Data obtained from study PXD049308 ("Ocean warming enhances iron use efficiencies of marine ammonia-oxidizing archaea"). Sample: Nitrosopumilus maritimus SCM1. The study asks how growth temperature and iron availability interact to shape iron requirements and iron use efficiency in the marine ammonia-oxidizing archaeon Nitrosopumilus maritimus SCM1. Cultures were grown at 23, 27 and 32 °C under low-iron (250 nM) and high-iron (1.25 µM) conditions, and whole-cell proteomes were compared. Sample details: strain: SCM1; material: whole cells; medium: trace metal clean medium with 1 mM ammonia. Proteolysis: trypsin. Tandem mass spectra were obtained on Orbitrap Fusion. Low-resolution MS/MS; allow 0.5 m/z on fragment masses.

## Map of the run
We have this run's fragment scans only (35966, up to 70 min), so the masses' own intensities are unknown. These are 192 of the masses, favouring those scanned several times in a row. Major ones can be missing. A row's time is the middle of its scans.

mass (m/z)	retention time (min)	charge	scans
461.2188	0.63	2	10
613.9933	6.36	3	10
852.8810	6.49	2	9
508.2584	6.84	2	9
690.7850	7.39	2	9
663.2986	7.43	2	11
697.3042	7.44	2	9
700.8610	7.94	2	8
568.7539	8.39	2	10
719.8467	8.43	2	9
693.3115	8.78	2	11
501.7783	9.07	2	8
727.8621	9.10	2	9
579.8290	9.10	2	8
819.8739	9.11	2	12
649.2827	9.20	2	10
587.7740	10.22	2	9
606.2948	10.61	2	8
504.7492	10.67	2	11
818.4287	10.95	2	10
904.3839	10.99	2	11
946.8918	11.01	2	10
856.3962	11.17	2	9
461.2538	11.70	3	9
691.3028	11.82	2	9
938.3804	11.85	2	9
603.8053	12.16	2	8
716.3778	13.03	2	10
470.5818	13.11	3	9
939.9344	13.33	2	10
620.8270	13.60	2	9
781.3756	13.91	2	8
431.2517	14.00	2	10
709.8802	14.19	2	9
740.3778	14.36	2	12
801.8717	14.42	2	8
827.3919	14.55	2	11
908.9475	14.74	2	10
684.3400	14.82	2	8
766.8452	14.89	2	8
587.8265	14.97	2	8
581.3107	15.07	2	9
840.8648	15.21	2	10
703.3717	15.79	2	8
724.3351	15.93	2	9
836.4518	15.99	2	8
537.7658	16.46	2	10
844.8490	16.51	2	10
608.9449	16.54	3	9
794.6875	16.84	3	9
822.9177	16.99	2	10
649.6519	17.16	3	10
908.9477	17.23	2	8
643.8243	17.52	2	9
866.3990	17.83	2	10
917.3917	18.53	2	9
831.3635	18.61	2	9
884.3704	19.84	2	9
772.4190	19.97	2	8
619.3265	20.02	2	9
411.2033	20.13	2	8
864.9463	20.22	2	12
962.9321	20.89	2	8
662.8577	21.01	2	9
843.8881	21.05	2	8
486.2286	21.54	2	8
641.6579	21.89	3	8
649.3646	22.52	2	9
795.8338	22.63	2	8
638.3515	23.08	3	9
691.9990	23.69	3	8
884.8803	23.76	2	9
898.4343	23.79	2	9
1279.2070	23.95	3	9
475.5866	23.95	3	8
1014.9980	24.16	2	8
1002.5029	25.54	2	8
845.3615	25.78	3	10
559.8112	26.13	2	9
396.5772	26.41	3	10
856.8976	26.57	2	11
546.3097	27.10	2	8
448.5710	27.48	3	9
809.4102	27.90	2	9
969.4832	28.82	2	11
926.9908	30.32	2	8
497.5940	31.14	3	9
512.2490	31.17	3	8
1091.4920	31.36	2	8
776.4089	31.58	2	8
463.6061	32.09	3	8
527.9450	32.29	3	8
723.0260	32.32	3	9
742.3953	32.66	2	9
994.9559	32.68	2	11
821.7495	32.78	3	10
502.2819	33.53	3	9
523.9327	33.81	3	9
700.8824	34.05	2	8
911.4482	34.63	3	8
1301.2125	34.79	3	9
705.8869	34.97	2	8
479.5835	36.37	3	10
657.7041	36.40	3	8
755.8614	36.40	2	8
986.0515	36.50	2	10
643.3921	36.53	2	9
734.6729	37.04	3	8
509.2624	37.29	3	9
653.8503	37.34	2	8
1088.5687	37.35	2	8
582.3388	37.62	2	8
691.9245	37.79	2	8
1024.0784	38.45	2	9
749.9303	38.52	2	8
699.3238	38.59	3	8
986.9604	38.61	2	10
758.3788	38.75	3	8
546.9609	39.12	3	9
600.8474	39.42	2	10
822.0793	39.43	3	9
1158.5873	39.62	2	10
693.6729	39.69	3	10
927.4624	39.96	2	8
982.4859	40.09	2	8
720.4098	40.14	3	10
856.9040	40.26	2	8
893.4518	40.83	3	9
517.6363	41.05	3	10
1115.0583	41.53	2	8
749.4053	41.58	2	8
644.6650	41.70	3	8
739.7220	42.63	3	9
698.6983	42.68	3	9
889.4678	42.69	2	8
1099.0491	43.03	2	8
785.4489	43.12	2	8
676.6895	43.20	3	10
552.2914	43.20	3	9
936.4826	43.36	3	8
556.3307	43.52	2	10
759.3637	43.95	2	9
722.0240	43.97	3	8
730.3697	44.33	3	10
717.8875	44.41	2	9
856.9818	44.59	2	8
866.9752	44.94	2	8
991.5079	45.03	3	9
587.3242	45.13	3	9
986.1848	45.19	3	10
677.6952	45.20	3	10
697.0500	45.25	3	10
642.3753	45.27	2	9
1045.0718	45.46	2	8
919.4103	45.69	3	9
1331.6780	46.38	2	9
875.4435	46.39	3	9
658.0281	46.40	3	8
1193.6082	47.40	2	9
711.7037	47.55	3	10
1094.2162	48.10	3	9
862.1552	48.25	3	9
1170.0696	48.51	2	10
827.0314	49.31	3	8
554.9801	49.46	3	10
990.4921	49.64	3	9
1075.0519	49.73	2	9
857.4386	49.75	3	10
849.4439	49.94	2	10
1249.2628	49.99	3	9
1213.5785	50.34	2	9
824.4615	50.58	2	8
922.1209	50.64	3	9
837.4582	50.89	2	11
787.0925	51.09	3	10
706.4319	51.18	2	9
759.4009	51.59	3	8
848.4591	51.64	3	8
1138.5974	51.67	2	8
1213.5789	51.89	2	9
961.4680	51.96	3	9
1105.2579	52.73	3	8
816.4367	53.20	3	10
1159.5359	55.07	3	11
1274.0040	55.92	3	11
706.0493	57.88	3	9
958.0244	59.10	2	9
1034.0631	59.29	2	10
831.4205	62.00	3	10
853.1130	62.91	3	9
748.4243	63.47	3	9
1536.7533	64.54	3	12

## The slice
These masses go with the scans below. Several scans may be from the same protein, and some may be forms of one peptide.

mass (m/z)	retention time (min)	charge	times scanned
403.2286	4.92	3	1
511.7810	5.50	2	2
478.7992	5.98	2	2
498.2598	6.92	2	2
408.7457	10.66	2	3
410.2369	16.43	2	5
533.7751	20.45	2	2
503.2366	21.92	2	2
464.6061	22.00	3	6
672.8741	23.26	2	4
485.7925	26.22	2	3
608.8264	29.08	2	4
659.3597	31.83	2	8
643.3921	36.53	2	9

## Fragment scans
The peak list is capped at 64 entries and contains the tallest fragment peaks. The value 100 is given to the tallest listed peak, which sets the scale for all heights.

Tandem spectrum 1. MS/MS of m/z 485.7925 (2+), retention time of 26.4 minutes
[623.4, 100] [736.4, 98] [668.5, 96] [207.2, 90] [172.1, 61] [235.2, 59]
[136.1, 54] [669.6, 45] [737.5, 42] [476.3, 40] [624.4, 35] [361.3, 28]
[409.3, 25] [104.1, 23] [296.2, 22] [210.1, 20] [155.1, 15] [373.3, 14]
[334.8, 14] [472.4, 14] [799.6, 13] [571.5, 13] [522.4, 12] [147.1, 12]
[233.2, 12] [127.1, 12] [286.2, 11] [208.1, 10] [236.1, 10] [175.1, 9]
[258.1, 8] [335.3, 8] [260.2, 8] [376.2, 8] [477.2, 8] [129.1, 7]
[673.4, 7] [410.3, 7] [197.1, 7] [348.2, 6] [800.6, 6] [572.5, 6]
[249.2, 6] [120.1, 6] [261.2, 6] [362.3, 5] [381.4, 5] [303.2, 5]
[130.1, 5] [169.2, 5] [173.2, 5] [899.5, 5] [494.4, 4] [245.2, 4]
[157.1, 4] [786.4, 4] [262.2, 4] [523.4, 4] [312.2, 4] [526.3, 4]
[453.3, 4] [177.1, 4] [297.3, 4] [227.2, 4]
First choice: GNMPVVLLK 99%
Source protein: Thermosome (Nmar_1792, A9A3Y8)
Assignments: 104.1 imm(M) | 129.1 y1-H2O | 147.1 y1 | 155.1 b2-NH3 | 172.1 b2 | 260.2 y2 | 286.2 b3-NH3 | 303.2 b3 | 334.8 y6 2+ | 373.3 y3 | 472.4 y4 | 476.3 precursor-H2O 2+ | 571.5 y5 | 572.5 y5 isotope | 668.5 y6 | 669.6 y6 isotope | 799.6 y7 | 800.6 y7 isotope

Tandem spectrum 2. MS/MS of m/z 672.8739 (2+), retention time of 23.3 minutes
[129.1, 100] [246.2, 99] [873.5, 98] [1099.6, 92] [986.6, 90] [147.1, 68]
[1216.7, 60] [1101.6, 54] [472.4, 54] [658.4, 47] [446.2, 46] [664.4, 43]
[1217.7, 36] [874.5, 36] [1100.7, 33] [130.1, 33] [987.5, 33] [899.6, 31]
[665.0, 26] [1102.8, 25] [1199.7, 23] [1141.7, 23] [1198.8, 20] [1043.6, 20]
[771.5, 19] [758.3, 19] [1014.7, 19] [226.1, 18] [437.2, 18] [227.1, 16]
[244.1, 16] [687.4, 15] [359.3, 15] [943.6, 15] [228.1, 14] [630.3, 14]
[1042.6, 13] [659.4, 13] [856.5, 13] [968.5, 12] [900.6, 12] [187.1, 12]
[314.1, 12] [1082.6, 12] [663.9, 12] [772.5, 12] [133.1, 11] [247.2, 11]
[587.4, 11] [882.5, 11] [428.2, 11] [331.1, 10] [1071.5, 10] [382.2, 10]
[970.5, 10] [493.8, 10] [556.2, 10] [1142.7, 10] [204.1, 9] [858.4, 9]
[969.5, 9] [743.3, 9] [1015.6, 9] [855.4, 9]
First choice: KDSDQLADIIVK 99%
Source protein: Thermosome (Nmar_1792, A9A3Y8)
Assignments: 129.1 y1-H2O | 147.1 y1 | 226.1 b2-H2O | 244.1 b2 | 246.2 y2 | 314.1 b3-NH3 | 331.1 b3 | 359.3 y3 | 428.2 b4-H2O | 446.2 b4 | 472.4 y4 | 493.8 b9 2+ | 556.2 b5-H2O | 587.4 y5 | 658.4 y6 | 659.4 y6 isotope | 663.9 precursor-H2O 2+ | 687.4 b6 | 758.3 b7 | 771.5 y7 | 772.5 y7 isotope | 855.4 b8-H2O | 856.5 b8-NH3 | 873.5 b8 | 874.5 b8 isotope | 899.6 y8 | 900.6 y8 isotope | 968.5 b9-H2O | 986.6 b9 | 987.5 b9 isotope | 1014.7 y9 | 1015.6 y9 isotope | 1082.6 b10-NH3 | 1099.6 b10 | 1100.7 b10 isotope | 1101.6 y10 | 1102.8 y10 isotope | 1198.8 b11 | 1199.7 y11-NH3 | 1216.7 y11 | 1217.7 y11 isotope

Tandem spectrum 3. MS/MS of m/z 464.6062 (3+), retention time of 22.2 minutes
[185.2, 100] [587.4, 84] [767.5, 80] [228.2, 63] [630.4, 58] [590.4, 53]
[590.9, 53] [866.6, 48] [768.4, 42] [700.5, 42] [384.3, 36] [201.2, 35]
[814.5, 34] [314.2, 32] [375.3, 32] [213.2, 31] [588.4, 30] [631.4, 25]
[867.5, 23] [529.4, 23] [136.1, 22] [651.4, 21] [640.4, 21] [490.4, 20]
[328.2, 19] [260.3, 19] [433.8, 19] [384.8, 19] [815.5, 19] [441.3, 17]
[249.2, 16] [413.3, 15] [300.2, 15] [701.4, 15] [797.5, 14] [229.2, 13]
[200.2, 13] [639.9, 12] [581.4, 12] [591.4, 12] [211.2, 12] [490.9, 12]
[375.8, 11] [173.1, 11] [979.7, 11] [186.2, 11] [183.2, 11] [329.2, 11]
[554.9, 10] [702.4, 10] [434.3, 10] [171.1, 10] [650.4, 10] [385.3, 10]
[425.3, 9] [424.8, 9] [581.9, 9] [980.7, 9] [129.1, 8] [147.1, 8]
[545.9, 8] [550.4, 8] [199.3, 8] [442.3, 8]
First choice: IVAEIVHTSLGPR 99%
Source protein: Thermosome (Nmar_1792, A9A3Y8)
Assignments: 185.2 a2 | 213.2 b2 | 329.2 y3 | 384.3 y7 2+ | 413.3 b4 | 433.8 y8 2+ | 490.4 y9 2+ | 529.4 y5 | 554.9 y10 2+ | 590.4 y11 2+ | 630.4 y6 | 631.4 y6 isotope | 639.9 y12 2+ | 767.5 y7 | 768.4 y7 isotope | 866.6 y8 | 867.5 y8 isotope | 979.7 y9 | 980.7 y9 isotope

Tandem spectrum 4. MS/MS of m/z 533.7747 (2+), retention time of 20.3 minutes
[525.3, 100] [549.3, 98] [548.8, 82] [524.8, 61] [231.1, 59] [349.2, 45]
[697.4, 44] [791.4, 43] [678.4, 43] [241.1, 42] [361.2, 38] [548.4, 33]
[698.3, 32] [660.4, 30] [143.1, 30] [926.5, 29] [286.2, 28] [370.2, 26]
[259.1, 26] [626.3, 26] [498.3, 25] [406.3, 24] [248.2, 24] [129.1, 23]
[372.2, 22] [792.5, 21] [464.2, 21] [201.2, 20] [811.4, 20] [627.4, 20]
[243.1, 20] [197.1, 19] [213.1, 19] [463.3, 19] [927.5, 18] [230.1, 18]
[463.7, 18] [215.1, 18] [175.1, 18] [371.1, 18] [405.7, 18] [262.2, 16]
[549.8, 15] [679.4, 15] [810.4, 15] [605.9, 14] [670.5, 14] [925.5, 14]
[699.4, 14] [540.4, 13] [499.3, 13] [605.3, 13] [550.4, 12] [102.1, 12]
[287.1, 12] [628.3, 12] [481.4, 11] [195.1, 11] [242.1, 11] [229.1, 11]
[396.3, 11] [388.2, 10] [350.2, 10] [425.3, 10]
First choice: QFLESISDK 99%
Source protein: Thermosome (Nmar_1792, A9A3Y8)
Assignments: 129.1 y1-H2O | 248.2 a2 | 259.1 b2-NH3 | 262.2 y2 | 349.2 y3 | 350.2 y3 isotope | 361.2 a3 | 372.2 b3-NH3 | 396.3 y7 2+ | 524.8 precursor-H2O 2+ | 549.3 y5 | 605.3 b5 | 678.4 y6 | 679.4 y6 isotope | 791.4 y7 | 792.5 y7 isotope

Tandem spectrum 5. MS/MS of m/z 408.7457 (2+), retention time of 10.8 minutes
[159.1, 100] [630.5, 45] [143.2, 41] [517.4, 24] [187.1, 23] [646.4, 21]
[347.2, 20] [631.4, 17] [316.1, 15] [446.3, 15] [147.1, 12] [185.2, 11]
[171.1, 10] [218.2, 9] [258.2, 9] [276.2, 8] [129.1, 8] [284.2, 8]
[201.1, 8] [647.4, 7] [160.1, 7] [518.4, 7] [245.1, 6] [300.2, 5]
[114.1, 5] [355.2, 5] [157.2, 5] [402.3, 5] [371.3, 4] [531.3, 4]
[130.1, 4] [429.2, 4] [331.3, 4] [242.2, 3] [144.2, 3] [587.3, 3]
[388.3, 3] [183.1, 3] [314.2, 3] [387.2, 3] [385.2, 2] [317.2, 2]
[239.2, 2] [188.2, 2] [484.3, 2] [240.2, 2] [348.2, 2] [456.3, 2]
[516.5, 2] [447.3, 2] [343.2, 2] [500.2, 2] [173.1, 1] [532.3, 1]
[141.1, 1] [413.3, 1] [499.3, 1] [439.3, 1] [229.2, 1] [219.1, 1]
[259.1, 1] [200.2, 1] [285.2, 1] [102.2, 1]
First choice: SVLAVAEK 99%
Source protein: Thermosome (Nmar_1792, A9A3Y8)
Assignments: 129.1 y1-H2O | 147.1 y1 | 159.1 a2 | 187.1 b2 | 258.2 y2-H2O | 276.2 y2 | 300.2 b3 | 347.2 y3 | 371.3 b4 | 429.2 y4-NH3 | 446.3 y4 | 447.3 y4 isotope | 517.4 y5 | 518.4 y5 isotope | 630.5 y6 | 631.4 y6 isotope

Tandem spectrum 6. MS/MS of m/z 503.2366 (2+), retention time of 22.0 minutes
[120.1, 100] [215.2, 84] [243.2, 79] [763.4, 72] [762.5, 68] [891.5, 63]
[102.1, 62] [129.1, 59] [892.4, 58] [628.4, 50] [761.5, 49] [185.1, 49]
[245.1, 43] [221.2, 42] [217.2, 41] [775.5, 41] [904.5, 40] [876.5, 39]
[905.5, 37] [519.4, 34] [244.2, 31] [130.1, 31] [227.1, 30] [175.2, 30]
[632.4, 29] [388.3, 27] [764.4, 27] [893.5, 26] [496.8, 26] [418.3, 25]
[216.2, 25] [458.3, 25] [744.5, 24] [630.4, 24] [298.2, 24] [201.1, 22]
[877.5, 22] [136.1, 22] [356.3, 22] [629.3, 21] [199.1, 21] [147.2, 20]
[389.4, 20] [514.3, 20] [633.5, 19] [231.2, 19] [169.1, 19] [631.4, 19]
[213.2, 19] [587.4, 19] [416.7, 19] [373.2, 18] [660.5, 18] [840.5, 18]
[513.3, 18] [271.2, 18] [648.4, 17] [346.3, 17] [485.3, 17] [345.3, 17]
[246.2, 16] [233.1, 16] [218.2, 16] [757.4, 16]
First choice: ENC[+57.0215]VEINK 20%; EVENDFPR 20%
The evidence is split between these peptides.
Source protein: PUA domain containing protein (Nmar_1603, A9A621), if the peptide is right
Assignments (best match): 102.1 a1 | 129.1 y1-H2O | 147.2 y1 | 227.1 b2-NH3 | 243.2 y2-H2O | 356.3 y3-H2O | 485.3 b4-H2O or y4-H2O | 632.4 b5 | 744.5 y6-H2O | 762.5 y6 | 876.5 y7 | 877.5 y7 isotope

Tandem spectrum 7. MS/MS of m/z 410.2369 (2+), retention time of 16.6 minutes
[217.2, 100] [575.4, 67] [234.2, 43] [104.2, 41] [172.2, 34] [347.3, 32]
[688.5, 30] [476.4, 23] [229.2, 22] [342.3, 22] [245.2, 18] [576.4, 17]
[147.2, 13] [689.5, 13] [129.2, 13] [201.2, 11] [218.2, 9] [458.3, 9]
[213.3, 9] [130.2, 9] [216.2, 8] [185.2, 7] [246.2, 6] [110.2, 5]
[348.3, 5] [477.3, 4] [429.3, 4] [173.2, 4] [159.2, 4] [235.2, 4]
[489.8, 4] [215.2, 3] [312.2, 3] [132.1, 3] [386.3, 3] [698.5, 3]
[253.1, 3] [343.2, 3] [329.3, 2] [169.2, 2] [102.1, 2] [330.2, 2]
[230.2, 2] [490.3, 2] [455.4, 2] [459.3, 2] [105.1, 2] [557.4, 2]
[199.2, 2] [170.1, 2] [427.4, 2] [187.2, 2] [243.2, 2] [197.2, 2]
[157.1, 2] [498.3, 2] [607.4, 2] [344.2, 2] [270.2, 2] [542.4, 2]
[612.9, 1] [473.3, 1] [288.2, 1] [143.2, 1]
First choice: MLVEISK 99%
Source protein: Thermosome (Nmar_1792, A9A3Y8)
Assignments: 129.2 y1-H2O | 147.2 y1 | 216.2 y2-H2O | 217.2 a2 | 234.2 y2 | 245.2 b2 | 329.3 y3-H2O | 347.3 y3 | 455.4 b4-H2O | 458.3 y4-H2O | 473.3 b4 | 476.4 y4 | 477.3 y4 isotope | 557.4 y5-H2O | 575.4 y5 | 576.4 y5 isotope | 688.5 y6 | 689.5 y6 isotope

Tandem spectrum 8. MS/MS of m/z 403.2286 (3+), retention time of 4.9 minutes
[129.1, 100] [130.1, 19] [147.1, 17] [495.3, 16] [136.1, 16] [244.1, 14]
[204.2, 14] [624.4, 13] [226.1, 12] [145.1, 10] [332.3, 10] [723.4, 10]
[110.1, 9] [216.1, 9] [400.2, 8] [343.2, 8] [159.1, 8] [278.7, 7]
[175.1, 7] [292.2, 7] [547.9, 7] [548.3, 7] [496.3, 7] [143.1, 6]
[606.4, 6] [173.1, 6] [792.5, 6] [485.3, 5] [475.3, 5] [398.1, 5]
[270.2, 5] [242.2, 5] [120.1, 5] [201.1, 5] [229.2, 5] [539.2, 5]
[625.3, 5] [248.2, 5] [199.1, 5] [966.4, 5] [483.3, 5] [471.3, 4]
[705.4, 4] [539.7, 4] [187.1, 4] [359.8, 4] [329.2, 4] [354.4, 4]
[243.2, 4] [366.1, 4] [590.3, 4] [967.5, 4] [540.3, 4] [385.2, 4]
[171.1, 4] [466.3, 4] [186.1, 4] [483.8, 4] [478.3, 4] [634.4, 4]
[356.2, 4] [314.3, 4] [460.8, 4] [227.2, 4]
First choice: LKNEVEYKGK 99%
Source protein: Like-Sm ribonucleoprotein core (Nmar_0086, A9A125)
Assignments: 129.1 y1-H2O | 136.1 imm(Y) | 147.1 y1 | 186.1 y2-H2O | 187.1 y2-NH3 | 204.2 y2 | 242.2 b2 | 314.3 y3-H2O | 332.3 y3 | 356.2 b3 | 478.3 y4-NH3 | 483.8 y8 2+ | 485.3 b4 | 495.3 y4 | 496.3 y4 isotope | 547.9 y9 2+ | 624.4 y5 | 625.3 y5 isotope | 705.4 y6-H2O | 723.4 y6 | 966.4 y8

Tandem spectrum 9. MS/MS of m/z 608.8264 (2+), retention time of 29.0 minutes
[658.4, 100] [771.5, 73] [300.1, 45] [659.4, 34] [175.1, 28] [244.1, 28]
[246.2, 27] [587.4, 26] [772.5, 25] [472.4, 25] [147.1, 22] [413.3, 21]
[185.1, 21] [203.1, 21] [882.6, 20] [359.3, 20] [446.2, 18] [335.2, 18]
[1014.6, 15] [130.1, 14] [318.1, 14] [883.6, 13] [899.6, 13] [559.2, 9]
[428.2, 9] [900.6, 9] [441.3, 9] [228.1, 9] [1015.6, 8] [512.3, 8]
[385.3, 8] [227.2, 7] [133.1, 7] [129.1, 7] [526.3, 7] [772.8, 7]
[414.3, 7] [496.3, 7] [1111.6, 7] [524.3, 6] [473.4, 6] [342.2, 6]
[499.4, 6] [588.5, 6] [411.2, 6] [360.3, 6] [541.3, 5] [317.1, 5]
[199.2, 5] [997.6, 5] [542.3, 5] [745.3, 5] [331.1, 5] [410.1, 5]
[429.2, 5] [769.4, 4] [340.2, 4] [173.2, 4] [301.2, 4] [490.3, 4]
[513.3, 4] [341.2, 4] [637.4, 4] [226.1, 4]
Relative to scan 2, this peptide measures about 128.10 Da lighter. Recurring here: scan 2's y2, y3, y4, y5, y6, y7, y8 and y9. Shifted by that mass: that scan's b3 to 203.1 (b2 here), b4 to 318.1 (b3 here), b6 to 559.2 (b5 here), b8 to 745.3 (b7 here).
First choice: DSDQLADIIVK 99%
Source protein: Thermosome (Nmar_1792, A9A3Y8)
Assignments: 129.1 y1-H2O | 130.1 y1-NH3 | 147.1 y1 | 175.1 a2 | 185.1 b2-H2O | 203.1 b2 | 228.1 y2-H2O | 246.2 y2 | 300.1 b3-H2O | 318.1 b3 | 342.2 y3-NH3 | 359.3 y3 | 360.3 y3 isotope | 428.2 b4-H2O | 441.3 y8-H2O 2+ | 446.2 b4 | 472.4 y4 | 473.4 y4 isotope | 541.3 b5-H2O | 559.2 b5 | 587.4 y5 | 588.5 y5 isotope | 658.4 y6 | 659.4 y6 isotope | 745.3 b7 | 771.5 y7 | 772.5 y7 isotope | 882.6 y8-NH3 | 883.6 y8-NH3 isotope | 899.6 y8 | 900.6 y8 isotope | 997.6 y9-NH3 | 1014.6 y9 | 1015.6 y9 isotope

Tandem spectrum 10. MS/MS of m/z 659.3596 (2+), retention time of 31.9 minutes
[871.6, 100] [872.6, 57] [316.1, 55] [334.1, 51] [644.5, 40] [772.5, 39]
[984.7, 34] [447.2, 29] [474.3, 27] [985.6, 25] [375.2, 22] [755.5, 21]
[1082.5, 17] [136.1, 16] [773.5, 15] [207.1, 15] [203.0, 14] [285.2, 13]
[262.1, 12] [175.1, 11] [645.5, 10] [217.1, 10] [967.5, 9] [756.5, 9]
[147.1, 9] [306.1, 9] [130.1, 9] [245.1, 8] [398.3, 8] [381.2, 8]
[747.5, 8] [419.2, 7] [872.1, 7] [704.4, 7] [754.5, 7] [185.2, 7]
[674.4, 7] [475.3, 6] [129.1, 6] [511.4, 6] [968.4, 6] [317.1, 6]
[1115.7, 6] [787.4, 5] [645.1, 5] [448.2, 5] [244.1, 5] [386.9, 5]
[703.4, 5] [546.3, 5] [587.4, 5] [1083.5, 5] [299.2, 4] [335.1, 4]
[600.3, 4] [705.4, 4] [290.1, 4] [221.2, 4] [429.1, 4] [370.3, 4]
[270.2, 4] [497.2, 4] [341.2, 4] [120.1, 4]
First choice: DSMIVQGIVLDK 99%
Source protein: Thermosome (Nmar_1792, A9A3Y8)
Assignments: 129.1 y1-H2O | 130.1 y1-NH3 | 147.1 y1 | 175.1 a2 | 185.2 b2-H2O | 203.0 b2 | 244.1 y2-H2O | 245.1 y2-NH3 | 262.1 y2 | 306.1 a3 | 316.1 b3-H2O | 334.1 b3 | 375.2 y3 | 386.9 y7 2+ | 419.2 a4 | 429.1 b4-H2O | 447.2 b4 | 448.2 b4 isotope | 474.3 y4 | 475.3 y4 isotope | 546.3 b5 | 587.4 y5 | 644.5 y6 | 674.4 b6 | 703.4 a7 | 754.5 y7-H2O | 755.5 y7-NH3 | 756.5 y7-NH3 isotope | 772.5 y7 | 773.5 y7 isotope | 871.6 y8 | 967.5 y9-NH3 | 968.4 y9-NH3 isotope | 984.7 y9 | 985.6 y9 isotope | 1115.7 y10

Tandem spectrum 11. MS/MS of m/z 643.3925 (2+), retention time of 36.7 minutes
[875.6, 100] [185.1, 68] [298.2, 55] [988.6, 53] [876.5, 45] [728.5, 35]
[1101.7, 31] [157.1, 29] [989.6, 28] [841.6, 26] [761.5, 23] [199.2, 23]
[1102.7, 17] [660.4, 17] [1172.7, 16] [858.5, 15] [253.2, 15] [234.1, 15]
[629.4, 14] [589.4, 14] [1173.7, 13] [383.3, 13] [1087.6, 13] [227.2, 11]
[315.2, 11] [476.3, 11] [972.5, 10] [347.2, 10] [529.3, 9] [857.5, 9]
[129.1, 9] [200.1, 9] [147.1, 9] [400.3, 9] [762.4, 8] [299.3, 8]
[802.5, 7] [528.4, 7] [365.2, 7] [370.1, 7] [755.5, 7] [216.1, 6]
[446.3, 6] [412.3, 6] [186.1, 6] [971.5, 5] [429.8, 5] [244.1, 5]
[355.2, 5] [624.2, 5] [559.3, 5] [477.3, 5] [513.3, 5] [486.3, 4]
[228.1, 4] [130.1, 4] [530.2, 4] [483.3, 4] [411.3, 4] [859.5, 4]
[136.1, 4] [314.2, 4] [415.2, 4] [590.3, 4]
First choice: IALINTALEISK 99%
Source protein: Thermosome (Nmar_1792, A9A3Y8)
Assignments: 129.1 y1-H2O | 147.1 y1 | 157.1 a2 | 185.1 b2 | 234.1 y2 | 298.2 b3 | 347.2 y3 | 383.3 a4 | 411.3 b4 | 476.3 y4 | 589.4 y5 | 590.3 y5 isotope | 660.4 y6 | 761.5 y7 | 762.4 y7 isotope | 857.5 y8-H2O | 858.5 y8-NH3 | 859.5 y8-NH3 isotope | 875.6 y8 | 876.5 y8 isotope | 971.5 y9-NH3 | 988.6 y9 | 989.6 y9 isotope | 1101.7 y10 | 1102.7 y10 isotope | 1172.7 y11 | 1173.7 y11 isotope

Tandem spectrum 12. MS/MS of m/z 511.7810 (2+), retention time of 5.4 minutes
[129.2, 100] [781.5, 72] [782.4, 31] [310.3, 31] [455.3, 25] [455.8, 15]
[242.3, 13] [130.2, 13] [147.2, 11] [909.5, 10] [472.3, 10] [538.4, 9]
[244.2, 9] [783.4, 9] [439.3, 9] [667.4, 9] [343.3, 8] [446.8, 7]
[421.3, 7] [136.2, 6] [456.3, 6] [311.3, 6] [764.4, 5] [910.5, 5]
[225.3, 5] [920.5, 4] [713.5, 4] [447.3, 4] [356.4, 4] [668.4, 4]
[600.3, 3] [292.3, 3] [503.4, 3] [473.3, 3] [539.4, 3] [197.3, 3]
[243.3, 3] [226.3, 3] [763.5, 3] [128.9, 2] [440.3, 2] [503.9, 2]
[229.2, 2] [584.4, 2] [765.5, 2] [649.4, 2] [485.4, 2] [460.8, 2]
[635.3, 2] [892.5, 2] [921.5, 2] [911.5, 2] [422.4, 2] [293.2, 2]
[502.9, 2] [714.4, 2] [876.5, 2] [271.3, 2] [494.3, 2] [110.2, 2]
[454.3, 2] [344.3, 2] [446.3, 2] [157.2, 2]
Against scan 8, this peptide measures about 185.12 Da lighter. Recurring here: that scan's b2, b3, b4 and y1. Shifted by that mass, divided by the ion's charge: that scan's y4 to 310.3 (y2 here), y5 to 439.3 (y3 here), y6 to 538.4 (y4 here), y8 to 781.5 (y6 here), y9 2+ to 455.3 (y7 2+ here).
First choice: LKNEVEYK 99%
Source protein: Like-Sm ribonucleoprotein core (Nmar_0086, A9A125)
Assignments: 129.2 y1-H2O | 136.2 imm(Y) | 147.2 y1 | 225.3 b2-NH3 | 242.3 b2 | 292.3 y2-H2O | 310.3 y2 | 356.4 b3 | 421.3 y3-H2O | 422.4 y3-H2O isotope | 439.3 y3 | 440.3 y3 isotope | 455.3 y7 2+ | 485.4 b4 | 538.4 y4 | 539.4 y4 isotope | 584.4 b5 | 649.4 y5-H2O | 667.4 y5 | 668.4 y5 isotope | 713.5 b6 | 714.4 b6 isotope | 763.5 y6-H2O | 764.4 y6-NH3 | 765.5 y6-NH3 isotope | 781.5 y6 | 782.4 y6 isotope | 909.5 y7 | 910.5 y7 isotope

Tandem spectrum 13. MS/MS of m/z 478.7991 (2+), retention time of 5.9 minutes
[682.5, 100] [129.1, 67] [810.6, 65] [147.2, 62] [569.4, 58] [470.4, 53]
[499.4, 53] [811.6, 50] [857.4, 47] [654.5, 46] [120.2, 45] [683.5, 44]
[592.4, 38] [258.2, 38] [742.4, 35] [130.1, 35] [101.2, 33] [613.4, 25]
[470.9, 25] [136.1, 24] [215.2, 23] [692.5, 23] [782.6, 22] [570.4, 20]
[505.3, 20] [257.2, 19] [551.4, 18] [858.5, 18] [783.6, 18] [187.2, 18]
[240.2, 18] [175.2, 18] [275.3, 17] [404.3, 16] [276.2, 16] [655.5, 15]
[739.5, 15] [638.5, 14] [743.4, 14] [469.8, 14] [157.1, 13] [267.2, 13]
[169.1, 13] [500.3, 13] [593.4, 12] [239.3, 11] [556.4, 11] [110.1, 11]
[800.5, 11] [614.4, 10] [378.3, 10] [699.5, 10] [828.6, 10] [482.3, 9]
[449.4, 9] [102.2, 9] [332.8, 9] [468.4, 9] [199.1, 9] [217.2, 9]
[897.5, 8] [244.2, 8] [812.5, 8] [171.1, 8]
First choice: RPLTTLQK 99%
Source protein: Like-Sm ribonucleoprotein core (Nmar_0086, A9A125)
Assignments: 129.1 a1 or y1-H2O | 147.2 y1 | 257.2 y2-H2O | 275.3 y2 | 468.4 b4 | 469.8 precursor-H2O 2+ | 551.4 b5-H2O | 569.4 b5 | 570.4 b5 isotope | 682.5 b6 | 683.5 b6 isotope | 782.6 y7-H2O or a7 | 800.5 y7 | 810.6 b7

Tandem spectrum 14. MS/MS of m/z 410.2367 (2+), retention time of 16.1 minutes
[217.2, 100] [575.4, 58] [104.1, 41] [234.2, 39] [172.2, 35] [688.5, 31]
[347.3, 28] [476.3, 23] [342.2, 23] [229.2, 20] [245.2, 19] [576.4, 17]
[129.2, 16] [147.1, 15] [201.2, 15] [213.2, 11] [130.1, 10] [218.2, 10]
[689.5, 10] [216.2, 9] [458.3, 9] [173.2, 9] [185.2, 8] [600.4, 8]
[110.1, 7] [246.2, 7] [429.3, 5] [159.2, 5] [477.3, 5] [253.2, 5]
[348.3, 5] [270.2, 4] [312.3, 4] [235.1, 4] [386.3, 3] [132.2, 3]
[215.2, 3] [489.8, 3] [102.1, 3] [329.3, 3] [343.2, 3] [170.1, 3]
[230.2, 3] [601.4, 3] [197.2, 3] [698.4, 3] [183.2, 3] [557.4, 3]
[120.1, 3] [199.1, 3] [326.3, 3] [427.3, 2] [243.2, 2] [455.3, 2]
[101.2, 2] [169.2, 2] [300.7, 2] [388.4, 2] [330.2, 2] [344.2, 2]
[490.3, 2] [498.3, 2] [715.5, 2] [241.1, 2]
Same precursor as scan 7 and at about the same time. Recurring here: scan 7's b2, y1, y2, y3, y4, y5 and y6.
First choice: MLVEISK 99%
Source protein: Thermosome (Nmar_1792, A9A3Y8)
Assignments: 129.2 y1-H2O | 147.1 y1 | 216.2 y2-H2O | 217.2 a2 | 234.2 y2 | 245.2 b2 | 326.3 b3-H2O | 329.3 y3-H2O | 347.3 y3 | 455.3 b4-H2O | 458.3 y4-H2O | 476.3 y4 | 477.3 y4 isotope | 557.4 y5-H2O | 575.4 y5 | 576.4 y5 isotope | 688.5 y6 | 689.5 y6 isotope

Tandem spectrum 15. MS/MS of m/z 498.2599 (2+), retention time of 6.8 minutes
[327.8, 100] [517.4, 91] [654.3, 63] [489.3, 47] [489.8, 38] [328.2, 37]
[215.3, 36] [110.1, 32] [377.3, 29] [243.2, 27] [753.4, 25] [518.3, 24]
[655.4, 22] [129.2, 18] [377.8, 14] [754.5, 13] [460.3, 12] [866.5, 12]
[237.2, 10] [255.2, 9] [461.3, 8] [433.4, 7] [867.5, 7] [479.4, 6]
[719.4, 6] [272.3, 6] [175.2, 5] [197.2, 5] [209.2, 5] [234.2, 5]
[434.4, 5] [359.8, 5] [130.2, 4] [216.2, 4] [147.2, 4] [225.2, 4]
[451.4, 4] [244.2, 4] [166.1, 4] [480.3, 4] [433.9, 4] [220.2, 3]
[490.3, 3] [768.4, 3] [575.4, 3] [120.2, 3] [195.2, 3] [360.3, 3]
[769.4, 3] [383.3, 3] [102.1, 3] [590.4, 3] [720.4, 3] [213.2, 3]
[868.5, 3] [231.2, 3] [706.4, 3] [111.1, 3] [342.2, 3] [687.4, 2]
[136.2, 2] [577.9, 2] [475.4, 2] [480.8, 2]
First choice: EIVHGGMPR 99%
Source protein: Thermosome (Nmar_1792, A9A3Y8)
Assignments: 102.1 a1 | 110.1 imm(H) | 175.2 y1 | 215.3 a2 | 225.2 b2-H2O | 243.2 b2 | 255.2 y2-NH3 | 272.3 y2 | 327.8 y6 2+ | 342.2 b3 | 377.3 y7 2+ | 451.4 a4 | 460.3 y4 | 479.4 b4 | 489.3 precursor-H2O 2+ | 517.4 y5 | 575.4 b6-H2O | 654.3 y6 | 655.4 y6 isotope | 706.4 b7-H2O | 753.4 y7 | 754.5 y7 isotope | 866.5 y8 | 867.5 y8 isotope

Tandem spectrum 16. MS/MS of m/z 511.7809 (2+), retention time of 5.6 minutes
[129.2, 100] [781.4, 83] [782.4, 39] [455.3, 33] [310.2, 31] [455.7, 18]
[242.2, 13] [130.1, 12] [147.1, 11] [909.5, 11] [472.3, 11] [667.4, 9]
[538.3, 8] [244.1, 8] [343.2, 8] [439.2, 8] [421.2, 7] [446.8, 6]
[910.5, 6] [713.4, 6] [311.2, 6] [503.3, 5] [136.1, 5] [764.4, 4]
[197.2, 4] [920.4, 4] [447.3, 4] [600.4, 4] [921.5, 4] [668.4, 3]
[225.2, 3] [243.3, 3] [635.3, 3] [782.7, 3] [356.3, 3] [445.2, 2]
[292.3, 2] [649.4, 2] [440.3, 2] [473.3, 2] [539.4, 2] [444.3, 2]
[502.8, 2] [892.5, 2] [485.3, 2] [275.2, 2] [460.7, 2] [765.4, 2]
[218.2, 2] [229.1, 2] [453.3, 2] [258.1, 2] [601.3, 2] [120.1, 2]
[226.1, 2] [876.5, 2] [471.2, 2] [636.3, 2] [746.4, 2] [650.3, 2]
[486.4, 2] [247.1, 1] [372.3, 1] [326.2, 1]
The same precursor as scan 12 and at about the same time. Recurring here: scan 12's y1, y2, y3, y4, y5, y6, y7 and y7 2+.
First choice: LKNEVEYK 99%
Source protein: Like-Sm ribonucleoprotein core (Nmar_0086, A9A125)
Assignments: 129.2 y1-H2O | 136.1 imm(Y) | 147.1 y1 | 225.2 b2-NH3 | 242.2 b2 | 292.3 y2-H2O | 310.2 y2 | 356.3 b3 | 421.2 y3-H2O | 439.2 y3 | 440.3 y3 isotope | 455.3 y7 2+ | 485.3 b4 | 502.8 precursor-H2O 2+ | 538.3 y4 | 539.4 y4 isotope | 649.4 y5-H2O | 667.4 y5 | 668.4 y5 isotope | 713.4 b6 | 764.4 y6-NH3 | 765.4 y6-NH3 isotope | 781.4 y6 | 782.4 y6 isotope | 892.5 y7-NH3 | 909.5 y7 | 910.5 y7 isotope

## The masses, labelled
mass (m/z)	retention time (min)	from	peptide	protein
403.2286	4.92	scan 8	LKNEVEYKGK	Like-Sm ribonucleoprotein core (A9A125)
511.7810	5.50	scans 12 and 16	LKNEVEYK	Like-Sm ribonucleoprotein core (A9A125)
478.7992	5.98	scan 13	RPLTTLQK	Like-Sm ribonucleoprotein core (A9A125)
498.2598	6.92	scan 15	EIVHGGMPR	Thermosome (A9A3Y8)
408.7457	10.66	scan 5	SVLAVAEK	Thermosome (A9A3Y8)
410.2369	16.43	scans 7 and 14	MLVEISK	Thermosome (A9A3Y8)
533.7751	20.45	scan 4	QFLESISDK	Thermosome (A9A3Y8)
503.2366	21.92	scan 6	ENC[+57.0215]VEINK (only a guess)	PUA domain containing protein (A9A621), if the peptide is right
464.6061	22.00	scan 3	IVAEIVHTSLGPR	Thermosome (A9A3Y8)
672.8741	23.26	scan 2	KDSDQLADIIVK	Thermosome (A9A3Y8)
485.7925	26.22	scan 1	GNMPVVLLK	Thermosome (A9A3Y8)
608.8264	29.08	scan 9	DSDQLADIIVK	Thermosome (A9A3Y8)
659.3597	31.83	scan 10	DSMIVQGIVLDK	Thermosome (A9A3Y8)
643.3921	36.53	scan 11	IALINTALEISK	Thermosome (A9A3Y8)

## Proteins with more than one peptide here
- Scans 1, 2, 3, 4, 5, 7, 9, 10, 11, 14 and 15: 10 peptides of Thermosome (Nmar_1792, A9A3Y8). These scans cover residues 9-17, 38-50, 85-91, 141-149, 173-192, 216-236 and 243-254 of its 570 residues.
- Scans 8, 12, 13 and 16: 3 peptides of Like-Sm ribonucleoprotein core (Nmar_0086, A9A125). These scans cover residues 9-16 and 26-35 of its 81 residues.